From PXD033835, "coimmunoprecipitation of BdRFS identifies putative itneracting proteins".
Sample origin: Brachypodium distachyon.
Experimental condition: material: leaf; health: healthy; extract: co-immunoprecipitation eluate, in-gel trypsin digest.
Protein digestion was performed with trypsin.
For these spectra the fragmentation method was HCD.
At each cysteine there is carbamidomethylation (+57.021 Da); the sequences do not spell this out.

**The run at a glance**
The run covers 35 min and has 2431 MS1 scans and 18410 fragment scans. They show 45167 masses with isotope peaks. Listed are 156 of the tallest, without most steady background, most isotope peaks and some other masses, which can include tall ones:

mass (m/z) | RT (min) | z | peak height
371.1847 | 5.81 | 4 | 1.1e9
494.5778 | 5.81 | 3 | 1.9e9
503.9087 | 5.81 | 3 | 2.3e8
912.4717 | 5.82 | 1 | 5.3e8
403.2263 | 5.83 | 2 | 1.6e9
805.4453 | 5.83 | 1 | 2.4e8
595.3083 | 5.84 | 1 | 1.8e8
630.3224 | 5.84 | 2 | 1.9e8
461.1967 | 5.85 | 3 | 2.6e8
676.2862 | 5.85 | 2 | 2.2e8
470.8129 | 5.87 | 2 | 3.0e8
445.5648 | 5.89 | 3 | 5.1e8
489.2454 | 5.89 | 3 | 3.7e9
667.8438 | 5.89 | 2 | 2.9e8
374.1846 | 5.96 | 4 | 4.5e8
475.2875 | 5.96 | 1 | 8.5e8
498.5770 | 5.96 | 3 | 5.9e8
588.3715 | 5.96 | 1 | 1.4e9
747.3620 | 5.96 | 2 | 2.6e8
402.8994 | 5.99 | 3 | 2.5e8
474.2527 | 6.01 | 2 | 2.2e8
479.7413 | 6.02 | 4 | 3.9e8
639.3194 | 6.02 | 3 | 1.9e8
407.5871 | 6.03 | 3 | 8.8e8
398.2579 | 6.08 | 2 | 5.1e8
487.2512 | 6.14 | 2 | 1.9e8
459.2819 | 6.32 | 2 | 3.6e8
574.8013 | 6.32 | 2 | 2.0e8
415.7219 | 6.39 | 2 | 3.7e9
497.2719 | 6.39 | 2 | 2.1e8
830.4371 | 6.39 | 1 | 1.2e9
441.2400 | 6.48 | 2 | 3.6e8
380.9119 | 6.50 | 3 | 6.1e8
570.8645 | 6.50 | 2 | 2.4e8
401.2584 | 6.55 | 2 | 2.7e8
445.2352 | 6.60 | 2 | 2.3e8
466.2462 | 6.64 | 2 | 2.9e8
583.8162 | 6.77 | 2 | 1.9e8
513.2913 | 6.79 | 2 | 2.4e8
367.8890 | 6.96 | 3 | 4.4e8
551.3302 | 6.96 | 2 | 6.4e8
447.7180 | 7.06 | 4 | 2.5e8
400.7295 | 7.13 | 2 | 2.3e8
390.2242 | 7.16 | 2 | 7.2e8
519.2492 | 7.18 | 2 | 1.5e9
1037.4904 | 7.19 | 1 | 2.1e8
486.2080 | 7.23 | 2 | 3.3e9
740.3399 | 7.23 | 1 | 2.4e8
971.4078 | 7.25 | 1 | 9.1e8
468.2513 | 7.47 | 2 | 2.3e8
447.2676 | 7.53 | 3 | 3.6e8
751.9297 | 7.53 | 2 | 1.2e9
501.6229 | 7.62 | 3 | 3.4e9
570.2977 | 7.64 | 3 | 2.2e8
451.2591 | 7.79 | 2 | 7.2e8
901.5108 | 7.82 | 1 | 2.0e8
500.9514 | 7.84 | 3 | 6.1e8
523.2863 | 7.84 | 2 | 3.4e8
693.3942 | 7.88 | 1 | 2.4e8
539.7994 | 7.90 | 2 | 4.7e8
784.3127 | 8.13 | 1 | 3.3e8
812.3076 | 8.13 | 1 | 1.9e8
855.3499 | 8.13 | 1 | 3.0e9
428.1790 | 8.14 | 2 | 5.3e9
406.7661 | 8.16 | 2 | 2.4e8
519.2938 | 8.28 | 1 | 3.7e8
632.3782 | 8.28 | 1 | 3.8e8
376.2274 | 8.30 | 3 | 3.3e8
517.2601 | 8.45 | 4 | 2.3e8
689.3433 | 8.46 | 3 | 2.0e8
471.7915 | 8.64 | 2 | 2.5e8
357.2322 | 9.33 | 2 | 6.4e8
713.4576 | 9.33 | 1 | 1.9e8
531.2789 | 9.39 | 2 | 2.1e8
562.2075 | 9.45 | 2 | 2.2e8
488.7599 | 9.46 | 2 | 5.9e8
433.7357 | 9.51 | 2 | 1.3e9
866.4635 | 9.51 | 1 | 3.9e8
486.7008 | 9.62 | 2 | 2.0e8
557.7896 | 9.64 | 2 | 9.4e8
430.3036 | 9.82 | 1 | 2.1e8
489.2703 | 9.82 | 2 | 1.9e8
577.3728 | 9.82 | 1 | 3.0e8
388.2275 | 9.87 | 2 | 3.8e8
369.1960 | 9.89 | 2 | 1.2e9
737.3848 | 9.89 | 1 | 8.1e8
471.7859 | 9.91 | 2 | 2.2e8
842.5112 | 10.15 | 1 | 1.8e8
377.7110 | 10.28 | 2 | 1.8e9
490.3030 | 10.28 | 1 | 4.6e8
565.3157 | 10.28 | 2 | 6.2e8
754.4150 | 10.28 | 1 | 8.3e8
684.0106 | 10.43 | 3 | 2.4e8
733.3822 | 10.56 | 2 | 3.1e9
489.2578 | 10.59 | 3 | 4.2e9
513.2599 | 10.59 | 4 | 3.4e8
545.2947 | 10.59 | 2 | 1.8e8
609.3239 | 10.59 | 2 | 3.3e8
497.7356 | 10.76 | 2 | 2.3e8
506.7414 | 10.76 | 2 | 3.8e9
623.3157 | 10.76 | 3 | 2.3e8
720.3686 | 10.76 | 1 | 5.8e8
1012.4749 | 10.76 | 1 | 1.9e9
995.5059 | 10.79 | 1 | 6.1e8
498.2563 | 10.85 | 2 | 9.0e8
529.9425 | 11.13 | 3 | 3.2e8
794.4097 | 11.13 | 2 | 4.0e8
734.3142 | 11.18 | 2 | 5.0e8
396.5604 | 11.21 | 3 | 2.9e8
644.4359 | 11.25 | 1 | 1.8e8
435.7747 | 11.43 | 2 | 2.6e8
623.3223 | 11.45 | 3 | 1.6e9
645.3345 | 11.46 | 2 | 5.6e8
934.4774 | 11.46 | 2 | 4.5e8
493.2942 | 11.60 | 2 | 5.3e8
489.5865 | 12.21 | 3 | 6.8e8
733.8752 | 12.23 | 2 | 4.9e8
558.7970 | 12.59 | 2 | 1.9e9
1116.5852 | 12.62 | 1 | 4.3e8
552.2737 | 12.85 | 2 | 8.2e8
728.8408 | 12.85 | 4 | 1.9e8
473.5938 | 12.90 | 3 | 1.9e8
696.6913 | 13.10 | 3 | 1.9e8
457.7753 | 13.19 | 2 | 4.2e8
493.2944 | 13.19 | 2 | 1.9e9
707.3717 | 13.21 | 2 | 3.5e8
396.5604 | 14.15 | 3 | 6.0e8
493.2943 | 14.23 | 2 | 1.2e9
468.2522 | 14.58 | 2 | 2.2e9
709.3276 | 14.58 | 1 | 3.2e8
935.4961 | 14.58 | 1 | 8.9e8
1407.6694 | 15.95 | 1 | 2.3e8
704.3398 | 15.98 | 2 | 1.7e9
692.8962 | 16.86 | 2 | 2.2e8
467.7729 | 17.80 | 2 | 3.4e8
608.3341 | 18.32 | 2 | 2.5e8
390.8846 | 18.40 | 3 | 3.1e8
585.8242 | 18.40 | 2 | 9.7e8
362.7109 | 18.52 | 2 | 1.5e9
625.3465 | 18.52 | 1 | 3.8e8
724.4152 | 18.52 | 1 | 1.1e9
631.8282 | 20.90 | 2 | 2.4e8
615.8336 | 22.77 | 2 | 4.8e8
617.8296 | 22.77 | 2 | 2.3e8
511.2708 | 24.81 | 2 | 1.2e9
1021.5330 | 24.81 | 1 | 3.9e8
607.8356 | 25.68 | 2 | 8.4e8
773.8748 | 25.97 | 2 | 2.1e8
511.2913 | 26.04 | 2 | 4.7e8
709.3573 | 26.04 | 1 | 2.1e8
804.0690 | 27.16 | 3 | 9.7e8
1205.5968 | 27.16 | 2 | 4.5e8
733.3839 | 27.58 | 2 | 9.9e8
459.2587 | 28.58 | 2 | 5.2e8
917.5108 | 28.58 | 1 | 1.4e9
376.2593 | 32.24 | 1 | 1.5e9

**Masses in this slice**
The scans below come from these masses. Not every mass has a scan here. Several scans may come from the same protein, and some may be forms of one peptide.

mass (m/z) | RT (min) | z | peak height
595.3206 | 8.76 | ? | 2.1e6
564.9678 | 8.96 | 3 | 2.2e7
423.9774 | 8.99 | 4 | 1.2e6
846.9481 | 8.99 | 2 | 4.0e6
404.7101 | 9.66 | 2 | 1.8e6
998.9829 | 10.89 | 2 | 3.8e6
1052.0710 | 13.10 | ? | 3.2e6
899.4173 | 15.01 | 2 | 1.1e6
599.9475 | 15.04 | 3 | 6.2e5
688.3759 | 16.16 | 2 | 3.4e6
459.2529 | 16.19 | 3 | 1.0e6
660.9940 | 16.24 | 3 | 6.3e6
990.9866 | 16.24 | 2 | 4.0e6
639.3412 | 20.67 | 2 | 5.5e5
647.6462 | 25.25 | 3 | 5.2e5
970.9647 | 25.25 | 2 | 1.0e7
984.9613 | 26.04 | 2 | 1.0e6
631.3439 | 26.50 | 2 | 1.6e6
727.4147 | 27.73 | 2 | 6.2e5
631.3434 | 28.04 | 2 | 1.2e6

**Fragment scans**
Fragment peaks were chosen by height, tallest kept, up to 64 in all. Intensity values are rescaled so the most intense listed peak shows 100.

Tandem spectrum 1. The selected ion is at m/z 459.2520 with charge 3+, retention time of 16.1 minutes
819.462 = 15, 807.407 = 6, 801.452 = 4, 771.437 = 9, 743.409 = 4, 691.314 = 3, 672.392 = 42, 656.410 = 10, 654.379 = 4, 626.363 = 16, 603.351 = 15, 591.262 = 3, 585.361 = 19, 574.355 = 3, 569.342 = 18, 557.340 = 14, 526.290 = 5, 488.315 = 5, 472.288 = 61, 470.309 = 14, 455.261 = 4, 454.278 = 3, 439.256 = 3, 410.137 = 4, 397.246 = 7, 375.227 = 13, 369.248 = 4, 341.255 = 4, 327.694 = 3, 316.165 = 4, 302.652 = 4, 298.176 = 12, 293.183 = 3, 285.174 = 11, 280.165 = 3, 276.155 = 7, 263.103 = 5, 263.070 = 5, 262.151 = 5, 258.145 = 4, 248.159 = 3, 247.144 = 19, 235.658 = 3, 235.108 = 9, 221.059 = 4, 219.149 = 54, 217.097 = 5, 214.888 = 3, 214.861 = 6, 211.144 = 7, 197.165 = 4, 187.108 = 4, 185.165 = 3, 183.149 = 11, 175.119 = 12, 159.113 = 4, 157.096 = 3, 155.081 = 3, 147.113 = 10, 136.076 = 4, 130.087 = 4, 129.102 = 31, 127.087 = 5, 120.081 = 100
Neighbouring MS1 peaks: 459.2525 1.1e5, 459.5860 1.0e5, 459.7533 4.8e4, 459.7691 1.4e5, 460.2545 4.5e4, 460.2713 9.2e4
Peak annotations: 120.081 F immonium, 127.087 internal GP-CO, 155.081 internal GP, 175.119 y1, 211.144 b2-NH3, 235.108 internal FD-CO, 235.658 b4-H2O²⁺, 262.151 y2, 263.070 internal DM[+15.9949], 263.103 internal FD, 280.165 internal PIS-H2O, 285.174 y5²⁺, 298.176 internal PIS, 341.255 b3, 410.137 internal FDM[+15.9949], 454.278 y4-H2O, 455.261 y4-NH3, 470.309 b4-H2O, 472.288 y4, 569.342 y5, 603.351 b5, 626.363 y6, 743.409 b7-CH4SO, 807.407 b7
Sequences that fit: {"KVLFDM[+15.9949]GPPISR": "99%"}
Protein: Alanine aminotransferase 2 (BRADI_1g59220v3, A0A2K2DSF5)
Likely also present: VFSPLVEK, charge 2, m/z 459.77; its peaks: 147.113 y1, 247.144 b2, 276.155 y2, 375.227 y3, 585.361 y5, 672.392 y6, 819.462 y7

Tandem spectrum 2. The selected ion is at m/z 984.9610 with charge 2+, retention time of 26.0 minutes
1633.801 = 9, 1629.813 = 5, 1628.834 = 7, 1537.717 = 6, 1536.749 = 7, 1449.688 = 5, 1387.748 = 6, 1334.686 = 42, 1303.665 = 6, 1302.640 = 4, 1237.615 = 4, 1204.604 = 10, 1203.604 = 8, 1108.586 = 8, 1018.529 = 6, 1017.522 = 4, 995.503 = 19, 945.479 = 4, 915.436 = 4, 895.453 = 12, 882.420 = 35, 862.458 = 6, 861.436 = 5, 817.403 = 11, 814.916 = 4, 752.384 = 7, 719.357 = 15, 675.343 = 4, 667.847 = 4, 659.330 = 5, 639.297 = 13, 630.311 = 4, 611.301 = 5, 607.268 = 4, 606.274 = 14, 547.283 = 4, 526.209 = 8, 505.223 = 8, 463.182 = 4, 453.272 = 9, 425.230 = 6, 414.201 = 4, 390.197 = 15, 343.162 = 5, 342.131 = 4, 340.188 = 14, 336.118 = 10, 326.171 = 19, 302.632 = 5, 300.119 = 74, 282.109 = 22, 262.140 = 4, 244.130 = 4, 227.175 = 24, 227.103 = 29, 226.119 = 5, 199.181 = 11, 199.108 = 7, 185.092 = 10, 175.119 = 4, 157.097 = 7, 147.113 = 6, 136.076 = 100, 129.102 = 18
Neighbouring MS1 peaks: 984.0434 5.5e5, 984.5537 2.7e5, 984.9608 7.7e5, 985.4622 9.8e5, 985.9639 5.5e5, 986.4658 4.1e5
Peak annotations: 129.102 y1-H2O, 136.076 Y immonium, 147.113 y1, 157.097 internal PS-CO, 185.092 internal PS, 199.108 internal PE-CO, 199.181 internal LI-CO, 227.103 internal PE, 227.175 internal LI, 244.130 y2-H2O, 262.140 y2, 282.109 internal PSD-H2O, 300.119 internal PSD, 336.118 b3, 340.188 internal PEL, 342.131 internal DPE, 390.197 y4, 453.272 internal PELI, 463.182 internal YPSD, 505.223 y5, 606.274 y6, 639.297 internal PSDPEL, 659.330 y12-NH3²⁺, 667.847 y12²⁺, 719.357 y7, 817.403 y15²⁺, 882.420 y8, 995.503 y9, 1108.586 y10, 1237.615 y11, 1334.686 y12, 1536.749 y14, 1633.801 y15
Sequences that fit: {"DGYPSDPELIYLTDGAS[+27.9949]K": "90%"}
Protein: Alanine aminotransferase 2 (BRADI_1g59220v3, A0A2K2DSF5)

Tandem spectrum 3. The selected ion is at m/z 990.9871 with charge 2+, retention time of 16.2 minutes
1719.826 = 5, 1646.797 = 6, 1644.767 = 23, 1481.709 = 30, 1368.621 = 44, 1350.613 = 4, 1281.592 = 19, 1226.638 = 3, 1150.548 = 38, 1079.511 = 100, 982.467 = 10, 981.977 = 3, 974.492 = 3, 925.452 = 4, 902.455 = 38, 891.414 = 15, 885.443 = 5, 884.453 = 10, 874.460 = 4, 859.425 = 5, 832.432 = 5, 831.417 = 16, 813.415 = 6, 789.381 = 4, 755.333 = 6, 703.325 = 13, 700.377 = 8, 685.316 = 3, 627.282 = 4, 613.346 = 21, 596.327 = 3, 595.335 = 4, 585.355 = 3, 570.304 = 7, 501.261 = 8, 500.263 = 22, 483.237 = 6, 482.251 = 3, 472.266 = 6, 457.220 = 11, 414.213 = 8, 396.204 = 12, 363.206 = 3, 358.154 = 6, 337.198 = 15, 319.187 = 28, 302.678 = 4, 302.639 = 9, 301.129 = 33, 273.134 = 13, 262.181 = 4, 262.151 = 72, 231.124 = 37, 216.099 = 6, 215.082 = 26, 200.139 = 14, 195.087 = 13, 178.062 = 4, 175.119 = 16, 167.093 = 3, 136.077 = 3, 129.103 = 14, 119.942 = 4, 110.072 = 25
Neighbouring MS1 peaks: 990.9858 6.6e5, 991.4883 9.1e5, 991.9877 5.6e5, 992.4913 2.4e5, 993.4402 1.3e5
Peak annotations: 110.072 H immonium, 136.077 Y immonium, 175.119 y1, 200.139 b2, 262.151 y2, 273.134 internal HY-CO, 301.129 internal HY, 319.187 b3-H2O, 337.198 b3, 414.213 internal HYL, 472.266 a4, 482.251 b4-H2O, 483.237 b4-NH3, 500.263 b4, 595.335 b5-H2O, 613.346 b5, 700.377 b6, 755.333 y7, 813.415 b7-H2O, 831.417 b7, 874.460 a8, 891.414 y17²⁺, 902.455 b8, 981.977 p-H2O²⁺, 982.467 y10, 1079.511 y11, 1150.548 y12, 1226.638 b12, 1281.592 y13, 1350.613 y14-H2O, 1368.621 y14, 1481.709 y15, 1644.767 y16, 1719.826 b17
Sequences that fit: {"AKHYLSMAPGGLGAYSDSR": "99%"}
Protein: Alanine aminotransferase 2 (BRADI_1g59220v3, A0A2K2DSF5)

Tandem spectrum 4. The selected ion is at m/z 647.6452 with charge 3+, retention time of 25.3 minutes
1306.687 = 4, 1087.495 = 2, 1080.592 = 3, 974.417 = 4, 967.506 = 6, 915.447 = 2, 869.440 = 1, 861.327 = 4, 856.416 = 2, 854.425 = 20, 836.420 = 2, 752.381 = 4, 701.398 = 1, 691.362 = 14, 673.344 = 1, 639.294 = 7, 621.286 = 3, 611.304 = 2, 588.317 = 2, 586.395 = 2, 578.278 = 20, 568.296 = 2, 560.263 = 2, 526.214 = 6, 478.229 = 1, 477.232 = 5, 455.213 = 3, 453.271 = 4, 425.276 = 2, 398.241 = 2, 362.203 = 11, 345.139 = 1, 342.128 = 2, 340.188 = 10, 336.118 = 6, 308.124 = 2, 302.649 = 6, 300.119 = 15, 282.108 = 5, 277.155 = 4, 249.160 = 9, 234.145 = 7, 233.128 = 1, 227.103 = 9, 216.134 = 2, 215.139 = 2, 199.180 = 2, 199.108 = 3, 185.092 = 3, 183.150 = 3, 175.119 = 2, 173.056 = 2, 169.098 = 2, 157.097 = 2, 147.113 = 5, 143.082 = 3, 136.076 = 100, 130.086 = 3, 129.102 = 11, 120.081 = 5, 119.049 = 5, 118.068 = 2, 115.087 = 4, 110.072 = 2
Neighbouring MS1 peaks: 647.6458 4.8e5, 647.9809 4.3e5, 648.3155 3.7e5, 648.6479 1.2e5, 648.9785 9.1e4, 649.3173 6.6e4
Compared with scan 2, this peptide measures about 27.99 Da lighter. The peaks in common include that scan's b3 and y1. Moved by the same mass: scan 2's y2 to 234.145, y4 to 362.203, y5 to 477.232, y6 to 578.278, y7 to 691.362.
Peak annotations: 129.102 y1-H2O, 130.086 y1-NH3, 136.076 Y immonium, 147.113 y1, 157.097 internal PS-CO, 173.056 b2, 185.092 internal PS, 199.108 internal PE-CO, 215.139 internal LT, 216.134 y2-H2O, 227.103 internal PE, 234.145 y2, 249.160 internal IY-CO, 277.155 internal IY, 282.108 internal PSD-H2O, 300.119 internal PSD, 308.124 a3, 336.118 b3, 340.188 internal PEL, 342.128 internal DPE, 345.139 internal TDGA, 362.203 y4, 453.271 internal PELI, 455.213 internal DPEL, 477.232 y5, 526.214 internal PSDPE, 560.263 y6-H2O, 578.278 y6, 639.294 internal PSDPEL, 691.362 y7, 836.420 y8-H2O, 854.425 y8, 861.327 b8, 967.506 y9, 974.417 b9, 1080.592 y10, 1087.495 b10, 1306.687 y12
Sequences that fit: {"DGYPSDPELIYLTDGASK": "99%"}
Protein: Alanine aminotransferase 2 (BRADI_1g59220v3, A0A2K2DSF5)

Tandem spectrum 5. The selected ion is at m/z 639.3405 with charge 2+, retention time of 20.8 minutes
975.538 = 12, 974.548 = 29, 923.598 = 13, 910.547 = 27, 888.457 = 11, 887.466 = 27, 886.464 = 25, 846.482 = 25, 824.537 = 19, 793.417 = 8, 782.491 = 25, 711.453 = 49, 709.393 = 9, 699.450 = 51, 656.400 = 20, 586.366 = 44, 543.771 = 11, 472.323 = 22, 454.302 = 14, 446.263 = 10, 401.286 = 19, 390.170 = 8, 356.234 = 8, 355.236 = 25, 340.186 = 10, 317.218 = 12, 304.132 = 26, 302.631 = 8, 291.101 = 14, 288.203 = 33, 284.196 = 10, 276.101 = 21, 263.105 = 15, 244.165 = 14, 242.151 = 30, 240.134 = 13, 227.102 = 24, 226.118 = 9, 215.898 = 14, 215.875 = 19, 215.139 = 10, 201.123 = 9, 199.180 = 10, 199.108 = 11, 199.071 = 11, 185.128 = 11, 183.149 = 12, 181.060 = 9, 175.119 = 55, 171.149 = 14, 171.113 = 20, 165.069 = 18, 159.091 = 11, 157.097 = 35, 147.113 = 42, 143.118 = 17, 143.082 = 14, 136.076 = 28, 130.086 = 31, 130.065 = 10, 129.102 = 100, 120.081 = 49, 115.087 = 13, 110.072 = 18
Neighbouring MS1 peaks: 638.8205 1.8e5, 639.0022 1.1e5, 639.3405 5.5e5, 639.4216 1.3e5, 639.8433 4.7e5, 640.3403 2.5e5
Peak annotations: 129.102 a2, 157.097 b2, 175.119 y1, 240.134 b3-CH4SO, 288.203 y2, 304.132 b3, 401.286 y3, 472.323 y4, 586.366 y5, 699.450 y6, 782.491 y7-CH4SO, 846.482 y7, 910.547 y8-CH4SO, 974.548 y8
Sequences that fit: {"GVM[+15.9949]QM[+15.9949]LNAIIR": "99%"}
Protein: Alanine aminotransferase 2 (BRADI_1g59220v3, A0A2K2DSF5)

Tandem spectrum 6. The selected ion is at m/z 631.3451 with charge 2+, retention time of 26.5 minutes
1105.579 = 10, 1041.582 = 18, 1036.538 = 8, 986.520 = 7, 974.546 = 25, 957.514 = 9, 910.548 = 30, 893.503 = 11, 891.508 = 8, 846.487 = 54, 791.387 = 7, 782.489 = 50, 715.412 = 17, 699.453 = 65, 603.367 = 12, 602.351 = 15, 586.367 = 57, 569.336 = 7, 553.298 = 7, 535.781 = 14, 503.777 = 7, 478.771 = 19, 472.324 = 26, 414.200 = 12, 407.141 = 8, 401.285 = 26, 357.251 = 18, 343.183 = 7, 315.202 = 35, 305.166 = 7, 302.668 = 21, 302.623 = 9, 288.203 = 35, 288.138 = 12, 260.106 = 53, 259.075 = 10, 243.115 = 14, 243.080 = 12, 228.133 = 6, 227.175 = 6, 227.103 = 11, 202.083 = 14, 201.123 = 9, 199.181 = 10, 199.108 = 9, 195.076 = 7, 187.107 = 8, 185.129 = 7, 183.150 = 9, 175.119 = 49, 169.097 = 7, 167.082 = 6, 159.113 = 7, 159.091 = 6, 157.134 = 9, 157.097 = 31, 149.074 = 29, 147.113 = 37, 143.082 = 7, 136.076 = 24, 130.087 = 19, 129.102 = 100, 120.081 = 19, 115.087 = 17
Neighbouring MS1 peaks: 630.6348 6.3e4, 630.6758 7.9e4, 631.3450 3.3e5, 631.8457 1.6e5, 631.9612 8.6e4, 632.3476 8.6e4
Compared with scan 5, the neutral mass is about 15.99 Da lighter. Shared peaks include that scan's y1, y2, y3, y4, y5, y6, y7 and y8. Moved by the same mass: that scan's b3 to 288.138.
Peak annotations: 129.102 a2, 157.097 b2, 157.134 internal AI-CO, 175.119 y1, 185.129 internal AI, 199.181 internal II-CO, 227.175 internal II, 228.133 internal LN, 260.106 internal MQ, 288.138 b3, 288.203 y2, 401.285 y3, 407.141 internal MQM[+15.9949], 472.324 y4, 553.298 y9²⁺, 569.336 y5-NH3, 586.367 y5, 699.453 y6, 782.489 y7-CH4SO, 846.487 y7, 910.548 y8-CH4SO, 957.514 y8-NH3, 974.546 y8, 1041.582 y9-CH4SO, 1105.579 y9
Sequences that fit: {"GVMQM[+15.9949]LNAIIR": "99%"}
Protein: Alanine aminotransferase 2 (BRADI_1g59220v3, A0A2K2DSF5)

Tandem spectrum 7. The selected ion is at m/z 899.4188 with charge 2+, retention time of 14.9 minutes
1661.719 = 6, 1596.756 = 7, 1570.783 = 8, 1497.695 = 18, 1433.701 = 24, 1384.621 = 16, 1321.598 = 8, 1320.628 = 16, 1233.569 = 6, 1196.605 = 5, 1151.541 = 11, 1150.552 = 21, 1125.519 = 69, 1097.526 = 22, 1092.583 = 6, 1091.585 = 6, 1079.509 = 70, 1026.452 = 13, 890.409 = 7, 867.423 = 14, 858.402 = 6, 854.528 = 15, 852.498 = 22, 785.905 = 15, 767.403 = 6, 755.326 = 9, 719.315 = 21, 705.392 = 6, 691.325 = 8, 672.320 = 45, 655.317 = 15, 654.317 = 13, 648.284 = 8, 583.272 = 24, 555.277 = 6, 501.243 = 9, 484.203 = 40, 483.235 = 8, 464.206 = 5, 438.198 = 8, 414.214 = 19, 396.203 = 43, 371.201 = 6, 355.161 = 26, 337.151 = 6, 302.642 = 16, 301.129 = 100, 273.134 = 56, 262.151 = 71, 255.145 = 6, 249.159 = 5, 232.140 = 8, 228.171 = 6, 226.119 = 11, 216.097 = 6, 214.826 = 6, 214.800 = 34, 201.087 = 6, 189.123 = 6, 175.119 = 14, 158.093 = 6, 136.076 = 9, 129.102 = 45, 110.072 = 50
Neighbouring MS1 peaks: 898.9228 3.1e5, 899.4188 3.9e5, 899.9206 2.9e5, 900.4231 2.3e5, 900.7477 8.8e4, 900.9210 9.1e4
Relative to scan 3, this peptide measures about 183.14 Da lighter. Shared peaks include that scan's y1, y2, y7, y11 and y12. Shifted by that mass: scan 3's b7 to 648.284 (b5 here), b8 to 719.315 (b6 here).
Peak annotations: 110.072 H immonium, 136.076 Y immonium, 158.093 y1-NH3, 175.119 y1, 226.119 internal APG, 262.151 y2, 273.134 a2, 301.129 b2, 396.203 b3-H2O, 414.214 b3, 464.206 y4, 483.235 b4-H2O, 501.243 b4, 648.284 b5, 655.317 b6-CH4SO, 691.325 a6, 719.315 b6, 755.326 y7, 890.409 p-H2O²⁺, 1079.509 y11, 1150.552 y12, 1384.621 y14, 1433.701 y15-CH4SO, 1497.695 y15, 1596.756 y16-CH4SO
Sequences that fit: {"HYLSM[+15.9949]APGGLGAYSDSR": "99%"}
Protein: Alanine aminotransferase 2 (BRADI_1g59220v3, A0A2K2DSF5)

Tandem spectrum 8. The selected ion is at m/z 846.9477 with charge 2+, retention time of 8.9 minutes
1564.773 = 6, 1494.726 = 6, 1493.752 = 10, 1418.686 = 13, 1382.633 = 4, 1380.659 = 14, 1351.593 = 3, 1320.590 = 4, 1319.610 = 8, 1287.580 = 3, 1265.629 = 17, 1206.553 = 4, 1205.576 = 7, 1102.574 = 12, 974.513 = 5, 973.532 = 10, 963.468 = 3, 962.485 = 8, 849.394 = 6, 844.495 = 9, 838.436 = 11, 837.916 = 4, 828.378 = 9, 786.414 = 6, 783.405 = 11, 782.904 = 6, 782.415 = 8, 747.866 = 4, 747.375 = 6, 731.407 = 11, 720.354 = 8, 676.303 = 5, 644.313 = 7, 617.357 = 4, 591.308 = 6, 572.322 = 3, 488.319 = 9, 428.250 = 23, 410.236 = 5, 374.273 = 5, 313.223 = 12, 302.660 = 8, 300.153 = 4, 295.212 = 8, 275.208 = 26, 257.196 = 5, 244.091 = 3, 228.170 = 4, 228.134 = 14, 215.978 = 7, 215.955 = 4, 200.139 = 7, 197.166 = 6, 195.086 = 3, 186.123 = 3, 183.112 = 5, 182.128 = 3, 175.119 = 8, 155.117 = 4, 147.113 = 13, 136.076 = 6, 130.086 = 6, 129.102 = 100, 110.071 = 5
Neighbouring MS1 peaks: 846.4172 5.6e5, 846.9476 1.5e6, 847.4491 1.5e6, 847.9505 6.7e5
Peak annotations: 129.102 y1-H2O, 130.086 y1-NH3, 136.076 Y immonium, 147.113 y1, 182.128 b2-H2O, 183.112 b2-NH3, 200.139 b2, 228.134 internal LN, 228.170 internal VK, 244.091 internal NE, 257.196 y2-H2O, 275.208 y2, 295.212 b3-H2O, 300.153 internal ALD, 313.223 b3, 374.273 y3, 410.236 b4-H2O, 428.250 b4, 488.319 y4, 591.308 b5, 617.357 y5, 720.354 b6, 731.407 y6, 747.375 y12²⁺, 782.904 y13²⁺, 783.405 y13²⁺ M+1, 838.436 p-NH3²⁺, 844.495 y7, 849.394 b7, 962.485 b8, 973.532 y8, 1102.574 y9, 1205.576 b10, 1265.629 y10, 1319.610 b11, 1380.659 y11, 1418.686 b12, 1493.752 y12, 1564.773 y13
Sequences that fit: {"KALDYEELNENVKK": "99%"}
Protein: Alanine aminotransferase 2 (BRADI_1g59220v3, A0A2K2DSF5)

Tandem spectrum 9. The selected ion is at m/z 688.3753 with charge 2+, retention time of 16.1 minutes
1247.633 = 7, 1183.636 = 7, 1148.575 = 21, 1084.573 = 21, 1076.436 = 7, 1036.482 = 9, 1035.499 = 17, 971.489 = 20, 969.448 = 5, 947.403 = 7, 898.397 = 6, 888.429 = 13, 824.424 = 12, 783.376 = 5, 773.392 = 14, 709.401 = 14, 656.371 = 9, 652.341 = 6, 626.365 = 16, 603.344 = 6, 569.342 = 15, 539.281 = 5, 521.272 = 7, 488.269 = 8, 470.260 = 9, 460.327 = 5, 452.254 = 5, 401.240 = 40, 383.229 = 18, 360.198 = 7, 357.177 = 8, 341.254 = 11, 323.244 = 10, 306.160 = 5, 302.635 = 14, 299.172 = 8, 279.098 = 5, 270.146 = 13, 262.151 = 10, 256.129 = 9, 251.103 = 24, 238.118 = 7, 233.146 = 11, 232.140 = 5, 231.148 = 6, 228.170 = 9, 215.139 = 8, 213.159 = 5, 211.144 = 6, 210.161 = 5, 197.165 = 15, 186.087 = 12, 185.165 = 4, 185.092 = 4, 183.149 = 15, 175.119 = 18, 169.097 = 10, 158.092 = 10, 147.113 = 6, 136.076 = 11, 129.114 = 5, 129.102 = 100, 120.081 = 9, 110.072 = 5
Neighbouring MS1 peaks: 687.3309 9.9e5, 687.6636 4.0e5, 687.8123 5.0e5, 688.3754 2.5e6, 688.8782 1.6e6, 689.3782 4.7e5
Same neutral mass as scan 1, in a different charge state and at about the same time. The peaks in common include scan 1's b3, b5, y1, y2, y5 and y6.
Peak annotations: 120.081 F immonium, 129.114 R immonium, 158.092 y1-NH3, 175.119 y1, 210.161 b2-H2O, 211.144 b2-NH3, 228.170 b2, 262.151 y2, 323.244 b3-H2O, 341.254 b3, 569.342 y5, 603.344 b5, 626.365 y6, 656.371 p-CH4SO²⁺, 709.401 y7-CH4SO, 773.392 y7, 824.424 y8-CH4SO, 888.429 y8, 971.489 y9-CH4SO, 1035.499 y9, 1084.573 y10-CH4SO, 1148.575 y10, 1183.636 b11-H2O, 1247.633 y11
Sequences that fit: {"KVLFDM[+15.9949]GPPISR": "99%"}
Protein: Alanine aminotransferase 2 (BRADI_1g59220v3, A0A2K2DSF5)

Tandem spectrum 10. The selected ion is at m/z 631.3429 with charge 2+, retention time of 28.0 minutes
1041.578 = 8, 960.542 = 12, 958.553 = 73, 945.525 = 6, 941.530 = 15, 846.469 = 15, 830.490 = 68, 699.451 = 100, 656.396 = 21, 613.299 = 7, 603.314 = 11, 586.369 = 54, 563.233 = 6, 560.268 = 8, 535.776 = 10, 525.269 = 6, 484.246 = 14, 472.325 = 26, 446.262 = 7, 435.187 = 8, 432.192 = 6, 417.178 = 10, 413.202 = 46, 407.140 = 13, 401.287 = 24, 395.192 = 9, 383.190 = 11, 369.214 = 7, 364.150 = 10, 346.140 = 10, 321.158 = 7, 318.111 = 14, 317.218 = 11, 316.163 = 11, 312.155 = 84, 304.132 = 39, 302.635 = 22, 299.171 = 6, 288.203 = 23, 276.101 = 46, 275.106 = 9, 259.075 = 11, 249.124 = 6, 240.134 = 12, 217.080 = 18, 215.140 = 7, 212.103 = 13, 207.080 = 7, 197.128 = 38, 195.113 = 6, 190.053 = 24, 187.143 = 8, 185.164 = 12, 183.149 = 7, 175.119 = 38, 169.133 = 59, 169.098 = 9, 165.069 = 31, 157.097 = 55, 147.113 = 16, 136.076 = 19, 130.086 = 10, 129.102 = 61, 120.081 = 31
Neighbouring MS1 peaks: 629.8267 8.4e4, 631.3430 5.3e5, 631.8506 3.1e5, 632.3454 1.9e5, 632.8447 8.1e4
The same precursor as scan 6, but 2 min later. A modification may sit on another residue here, which would move the fragments between the two sites. Recurring here: scan 6's b2, y1, y2, y3, y4, y5 and y6.
Peak annotations: 129.102 a2, 157.097 b2, 175.119 y1, 240.134 b3-CH4SO, 276.101 internal M[+15.9949]Q, 288.203 y2, 299.171 internal LNA, 304.132 b3, 401.287 y3, 407.140 internal M[+15.9949]QM, 432.192 b4, 472.325 y4, 563.233 b5, 586.369 y5, 699.451 y6, 830.490 y7, 941.530 y8-NH3, 958.553 y8
Sequences that fit: {"GVM[+15.9949]QMLNAIIR": "99%"}
Protein: Alanine aminotransferase 2 (BRADI_1g59220v3, A0A2K2DSF5)

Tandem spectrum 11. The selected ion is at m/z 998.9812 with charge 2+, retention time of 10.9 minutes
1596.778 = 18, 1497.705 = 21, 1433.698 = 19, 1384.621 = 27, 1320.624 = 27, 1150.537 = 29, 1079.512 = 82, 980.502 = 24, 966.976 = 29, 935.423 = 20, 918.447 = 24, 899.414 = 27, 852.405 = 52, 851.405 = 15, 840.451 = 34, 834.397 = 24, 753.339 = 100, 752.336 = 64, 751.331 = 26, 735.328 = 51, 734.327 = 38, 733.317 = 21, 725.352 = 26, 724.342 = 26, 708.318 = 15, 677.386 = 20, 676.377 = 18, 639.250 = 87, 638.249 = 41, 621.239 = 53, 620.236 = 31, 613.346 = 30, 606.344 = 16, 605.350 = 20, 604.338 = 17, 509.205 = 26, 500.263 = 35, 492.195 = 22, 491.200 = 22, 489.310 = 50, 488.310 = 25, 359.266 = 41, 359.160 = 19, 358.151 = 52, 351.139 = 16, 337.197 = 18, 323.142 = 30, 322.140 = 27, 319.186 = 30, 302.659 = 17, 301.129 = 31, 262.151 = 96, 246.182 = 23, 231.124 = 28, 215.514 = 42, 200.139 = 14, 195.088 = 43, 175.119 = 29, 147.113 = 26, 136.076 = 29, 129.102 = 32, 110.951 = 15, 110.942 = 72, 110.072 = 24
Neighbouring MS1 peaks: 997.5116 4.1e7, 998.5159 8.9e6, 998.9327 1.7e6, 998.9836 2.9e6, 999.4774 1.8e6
Compared with scan 3, the neutral mass is about 15.99 Da heavier. Shared peaks include scan 3's b2, b3, b4, b5, y1, y2, y11 and y12. Moved by the same mass, divided by the ion's charge: that scan's b8 to 918.447, y14 to 1384.621, y15 to 1497.705, y17²⁺ to 899.414.
Peak annotations: 110.072 H immonium, 136.076 Y immonium, 175.119 y1, 200.139 b2, 262.151 y2, 319.186 b3-H2O, 322.140 internal AYS, 337.197 b3, 500.263 b4, 613.346 b5, 899.414 y17²⁺, 918.447 b8, 966.976 p-CH4SO²⁺, 1079.512 y11, 1150.537 y12, 1320.624 y14-CH4SO, 1384.621 y14, 1433.698 y15-CH4SO, 1497.705 y15
Sequences that fit: {"AKHYLSM[+15.9949]APGGLGAYSDSR": "90%"}
Protein: Alanine aminotransferase 2 (BRADI_1g59220v3, A0A2K2DSF5)

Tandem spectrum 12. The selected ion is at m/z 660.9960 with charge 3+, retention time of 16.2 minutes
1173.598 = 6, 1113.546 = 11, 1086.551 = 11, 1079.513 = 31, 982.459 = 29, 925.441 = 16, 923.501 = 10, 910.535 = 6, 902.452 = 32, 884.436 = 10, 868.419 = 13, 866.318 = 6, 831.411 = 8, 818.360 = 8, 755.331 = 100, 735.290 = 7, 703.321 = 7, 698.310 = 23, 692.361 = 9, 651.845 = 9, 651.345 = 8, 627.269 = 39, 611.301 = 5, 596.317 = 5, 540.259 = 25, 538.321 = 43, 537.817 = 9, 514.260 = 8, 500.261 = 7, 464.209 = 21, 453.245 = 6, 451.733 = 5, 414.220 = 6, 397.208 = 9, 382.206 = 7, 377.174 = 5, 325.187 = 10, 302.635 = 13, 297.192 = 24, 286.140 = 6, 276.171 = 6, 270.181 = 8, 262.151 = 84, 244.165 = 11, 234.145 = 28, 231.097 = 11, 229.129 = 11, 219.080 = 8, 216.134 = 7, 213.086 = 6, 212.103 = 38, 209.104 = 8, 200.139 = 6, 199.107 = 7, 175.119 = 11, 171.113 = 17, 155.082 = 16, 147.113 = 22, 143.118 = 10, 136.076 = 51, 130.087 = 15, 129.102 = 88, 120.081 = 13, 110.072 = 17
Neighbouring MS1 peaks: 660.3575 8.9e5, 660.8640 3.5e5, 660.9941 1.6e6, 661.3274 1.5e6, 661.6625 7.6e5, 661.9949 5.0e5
Same neutral mass as scan 3, in a different charge state and at about the same time. Recurring here: scan 3's b4, b7, b8, y1, y2, y7, y10 and y11.
Peak annotations: 110.072 H immonium, 136.076 Y immonium, 143.118 internal GL-CO, 155.082 internal PG, 171.113 internal GL, 175.119 y1, 200.139 b2, 212.103 internal PGG, 219.080 internal SM, 262.151 y2, 325.187 internal PGGL, 377.174 y3, 382.206 internal PGGLG, 451.733 b8²⁺, 453.245 internal PGGLGA, 464.209 y4, 500.261 b4, 540.259 y11²⁺, 596.317 b5-NH3, 627.269 y5, 698.310 y6, 755.331 y7, 831.411 b7, 868.419 y8, 884.436 b8-H2O, 902.452 b8, 925.441 y9, 982.459 y10, 1079.513 y11, 1113.546 b11
Sequences that fit: {"AKHYLSMAPGGLGAYSDSR": "98%"}
Protein: Alanine aminotransferase 2 (BRADI_1g59220v3, A0A2K2DSF5)

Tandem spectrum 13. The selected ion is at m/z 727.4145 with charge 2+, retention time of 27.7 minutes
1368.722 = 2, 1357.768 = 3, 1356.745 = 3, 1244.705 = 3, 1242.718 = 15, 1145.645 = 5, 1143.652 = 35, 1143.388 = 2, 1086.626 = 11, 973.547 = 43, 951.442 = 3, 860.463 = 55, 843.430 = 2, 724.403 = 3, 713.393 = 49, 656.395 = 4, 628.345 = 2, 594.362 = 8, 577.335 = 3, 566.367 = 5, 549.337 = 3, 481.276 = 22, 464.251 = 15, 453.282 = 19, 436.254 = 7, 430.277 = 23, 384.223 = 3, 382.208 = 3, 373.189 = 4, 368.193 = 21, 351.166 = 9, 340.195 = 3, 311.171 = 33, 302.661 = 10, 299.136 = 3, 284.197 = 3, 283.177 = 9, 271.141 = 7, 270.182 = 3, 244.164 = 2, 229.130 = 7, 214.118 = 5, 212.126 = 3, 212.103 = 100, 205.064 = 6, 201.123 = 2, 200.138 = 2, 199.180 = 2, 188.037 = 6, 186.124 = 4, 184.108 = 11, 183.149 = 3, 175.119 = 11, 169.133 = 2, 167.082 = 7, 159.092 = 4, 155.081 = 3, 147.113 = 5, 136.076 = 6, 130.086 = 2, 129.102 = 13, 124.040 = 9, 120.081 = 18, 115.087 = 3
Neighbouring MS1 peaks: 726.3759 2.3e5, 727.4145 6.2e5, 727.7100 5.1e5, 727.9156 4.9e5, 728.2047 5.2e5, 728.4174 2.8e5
Peak annotations: 120.081 F immonium, 175.119 y1, 184.108 a2, 186.124 internal NV-CO, 212.103 b2, 214.118 internal NV, 229.130 y2-NH3, 270.182 internal VGL, 271.141 internal NVG, 283.177 a3, 284.197 internal GLI, 311.171 b3, 351.166 b4-NH3, 368.193 b4, 384.223 internal NVGL, 430.277 y4, 453.282 a5, 464.251 b5-NH3, 481.276 b5, 566.367 a6, 577.335 b6-NH3, 594.362 b6, 713.393 y7, 724.403 b7-NH3, 843.430 y8-NH3, 860.463 y8, 973.547 y9, 1086.626 y10, 1143.652 y11, 1242.718 y12
Sequences that fit: {"PNVGLIFPADAIAR": "99%"}
Protein: Alanine aminotransferase 2 (BRADI_1g59220v3, A0A2K2DSF5)

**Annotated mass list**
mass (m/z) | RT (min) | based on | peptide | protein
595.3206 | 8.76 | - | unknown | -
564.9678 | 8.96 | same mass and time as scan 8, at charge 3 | KALDYEELNENVKK | Alanine aminotransferase 2 (A0A2K2DSF5)
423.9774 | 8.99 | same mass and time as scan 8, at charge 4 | KALDYEELNENVKK | Alanine aminotransferase 2 (A0A2K2DSF5)
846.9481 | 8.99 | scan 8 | KALDYEELNENVKK | Alanine aminotransferase 2 (A0A2K2DSF5)
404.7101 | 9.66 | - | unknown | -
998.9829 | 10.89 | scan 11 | AKHYLSM[+15.9949]APGGLGAYSDSR | Alanine aminotransferase 2 (A0A2K2DSF5)
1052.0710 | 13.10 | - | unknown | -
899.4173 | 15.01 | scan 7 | HYLSM[+15.9949]APGGLGAYSDSR | Alanine aminotransferase 2 (A0A2K2DSF5)
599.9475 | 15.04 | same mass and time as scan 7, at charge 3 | HYLSM[+15.9949]APGGLGAYSDSR | Alanine aminotransferase 2 (A0A2K2DSF5)
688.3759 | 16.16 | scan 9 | KVLFDM[+15.9949]GPPISR | Alanine aminotransferase 2 (A0A2K2DSF5)
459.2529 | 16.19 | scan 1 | KVLFDM[+15.9949]GPPISR | Alanine aminotransferase 2 (A0A2K2DSF5)
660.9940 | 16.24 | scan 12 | AKHYLSMAPGGLGAYSDSR | Alanine aminotransferase 2 (A0A2K2DSF5)
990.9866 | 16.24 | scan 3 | AKHYLSMAPGGLGAYSDSR | Alanine aminotransferase 2 (A0A2K2DSF5)
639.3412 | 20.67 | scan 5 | GVM[+15.9949]QM[+15.9949]LNAIIR | Alanine aminotransferase 2 (A0A2K2DSF5)
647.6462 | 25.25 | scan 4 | DGYPSDPELIYLTDGASK | Alanine aminotransferase 2 (A0A2K2DSF5)
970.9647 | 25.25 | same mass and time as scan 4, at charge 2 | DGYPSDPELIYLTDGASK | Alanine aminotransferase 2 (A0A2K2DSF5)
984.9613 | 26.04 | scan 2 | DGYPSDPELIYLTDGAS[+27.9949]K | Alanine aminotransferase 2 (A0A2K2DSF5)
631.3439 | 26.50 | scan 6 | GVMQM[+15.9949]LNAIIR | Alanine aminotransferase 2 (A0A2K2DSF5)
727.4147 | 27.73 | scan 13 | PNVGLIFPADAIAR | Alanine aminotransferase 2 (A0A2K2DSF5)
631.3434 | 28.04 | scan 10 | GVM[+15.9949]QMLNAIIR | Alanine aminotransferase 2 (A0A2K2DSF5)

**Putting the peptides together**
- Scans 1, 2, 3, 4, 5, 6, 7, 8, 9, 10, 11, 12 and 13: 7 peptides of Alanine aminotransferase 2 (BRADI_1g59220v3, A0A2K2DSF5). These scans cover residues 4-17, 75-107, 124-152 and 268-279 of its 478 residues.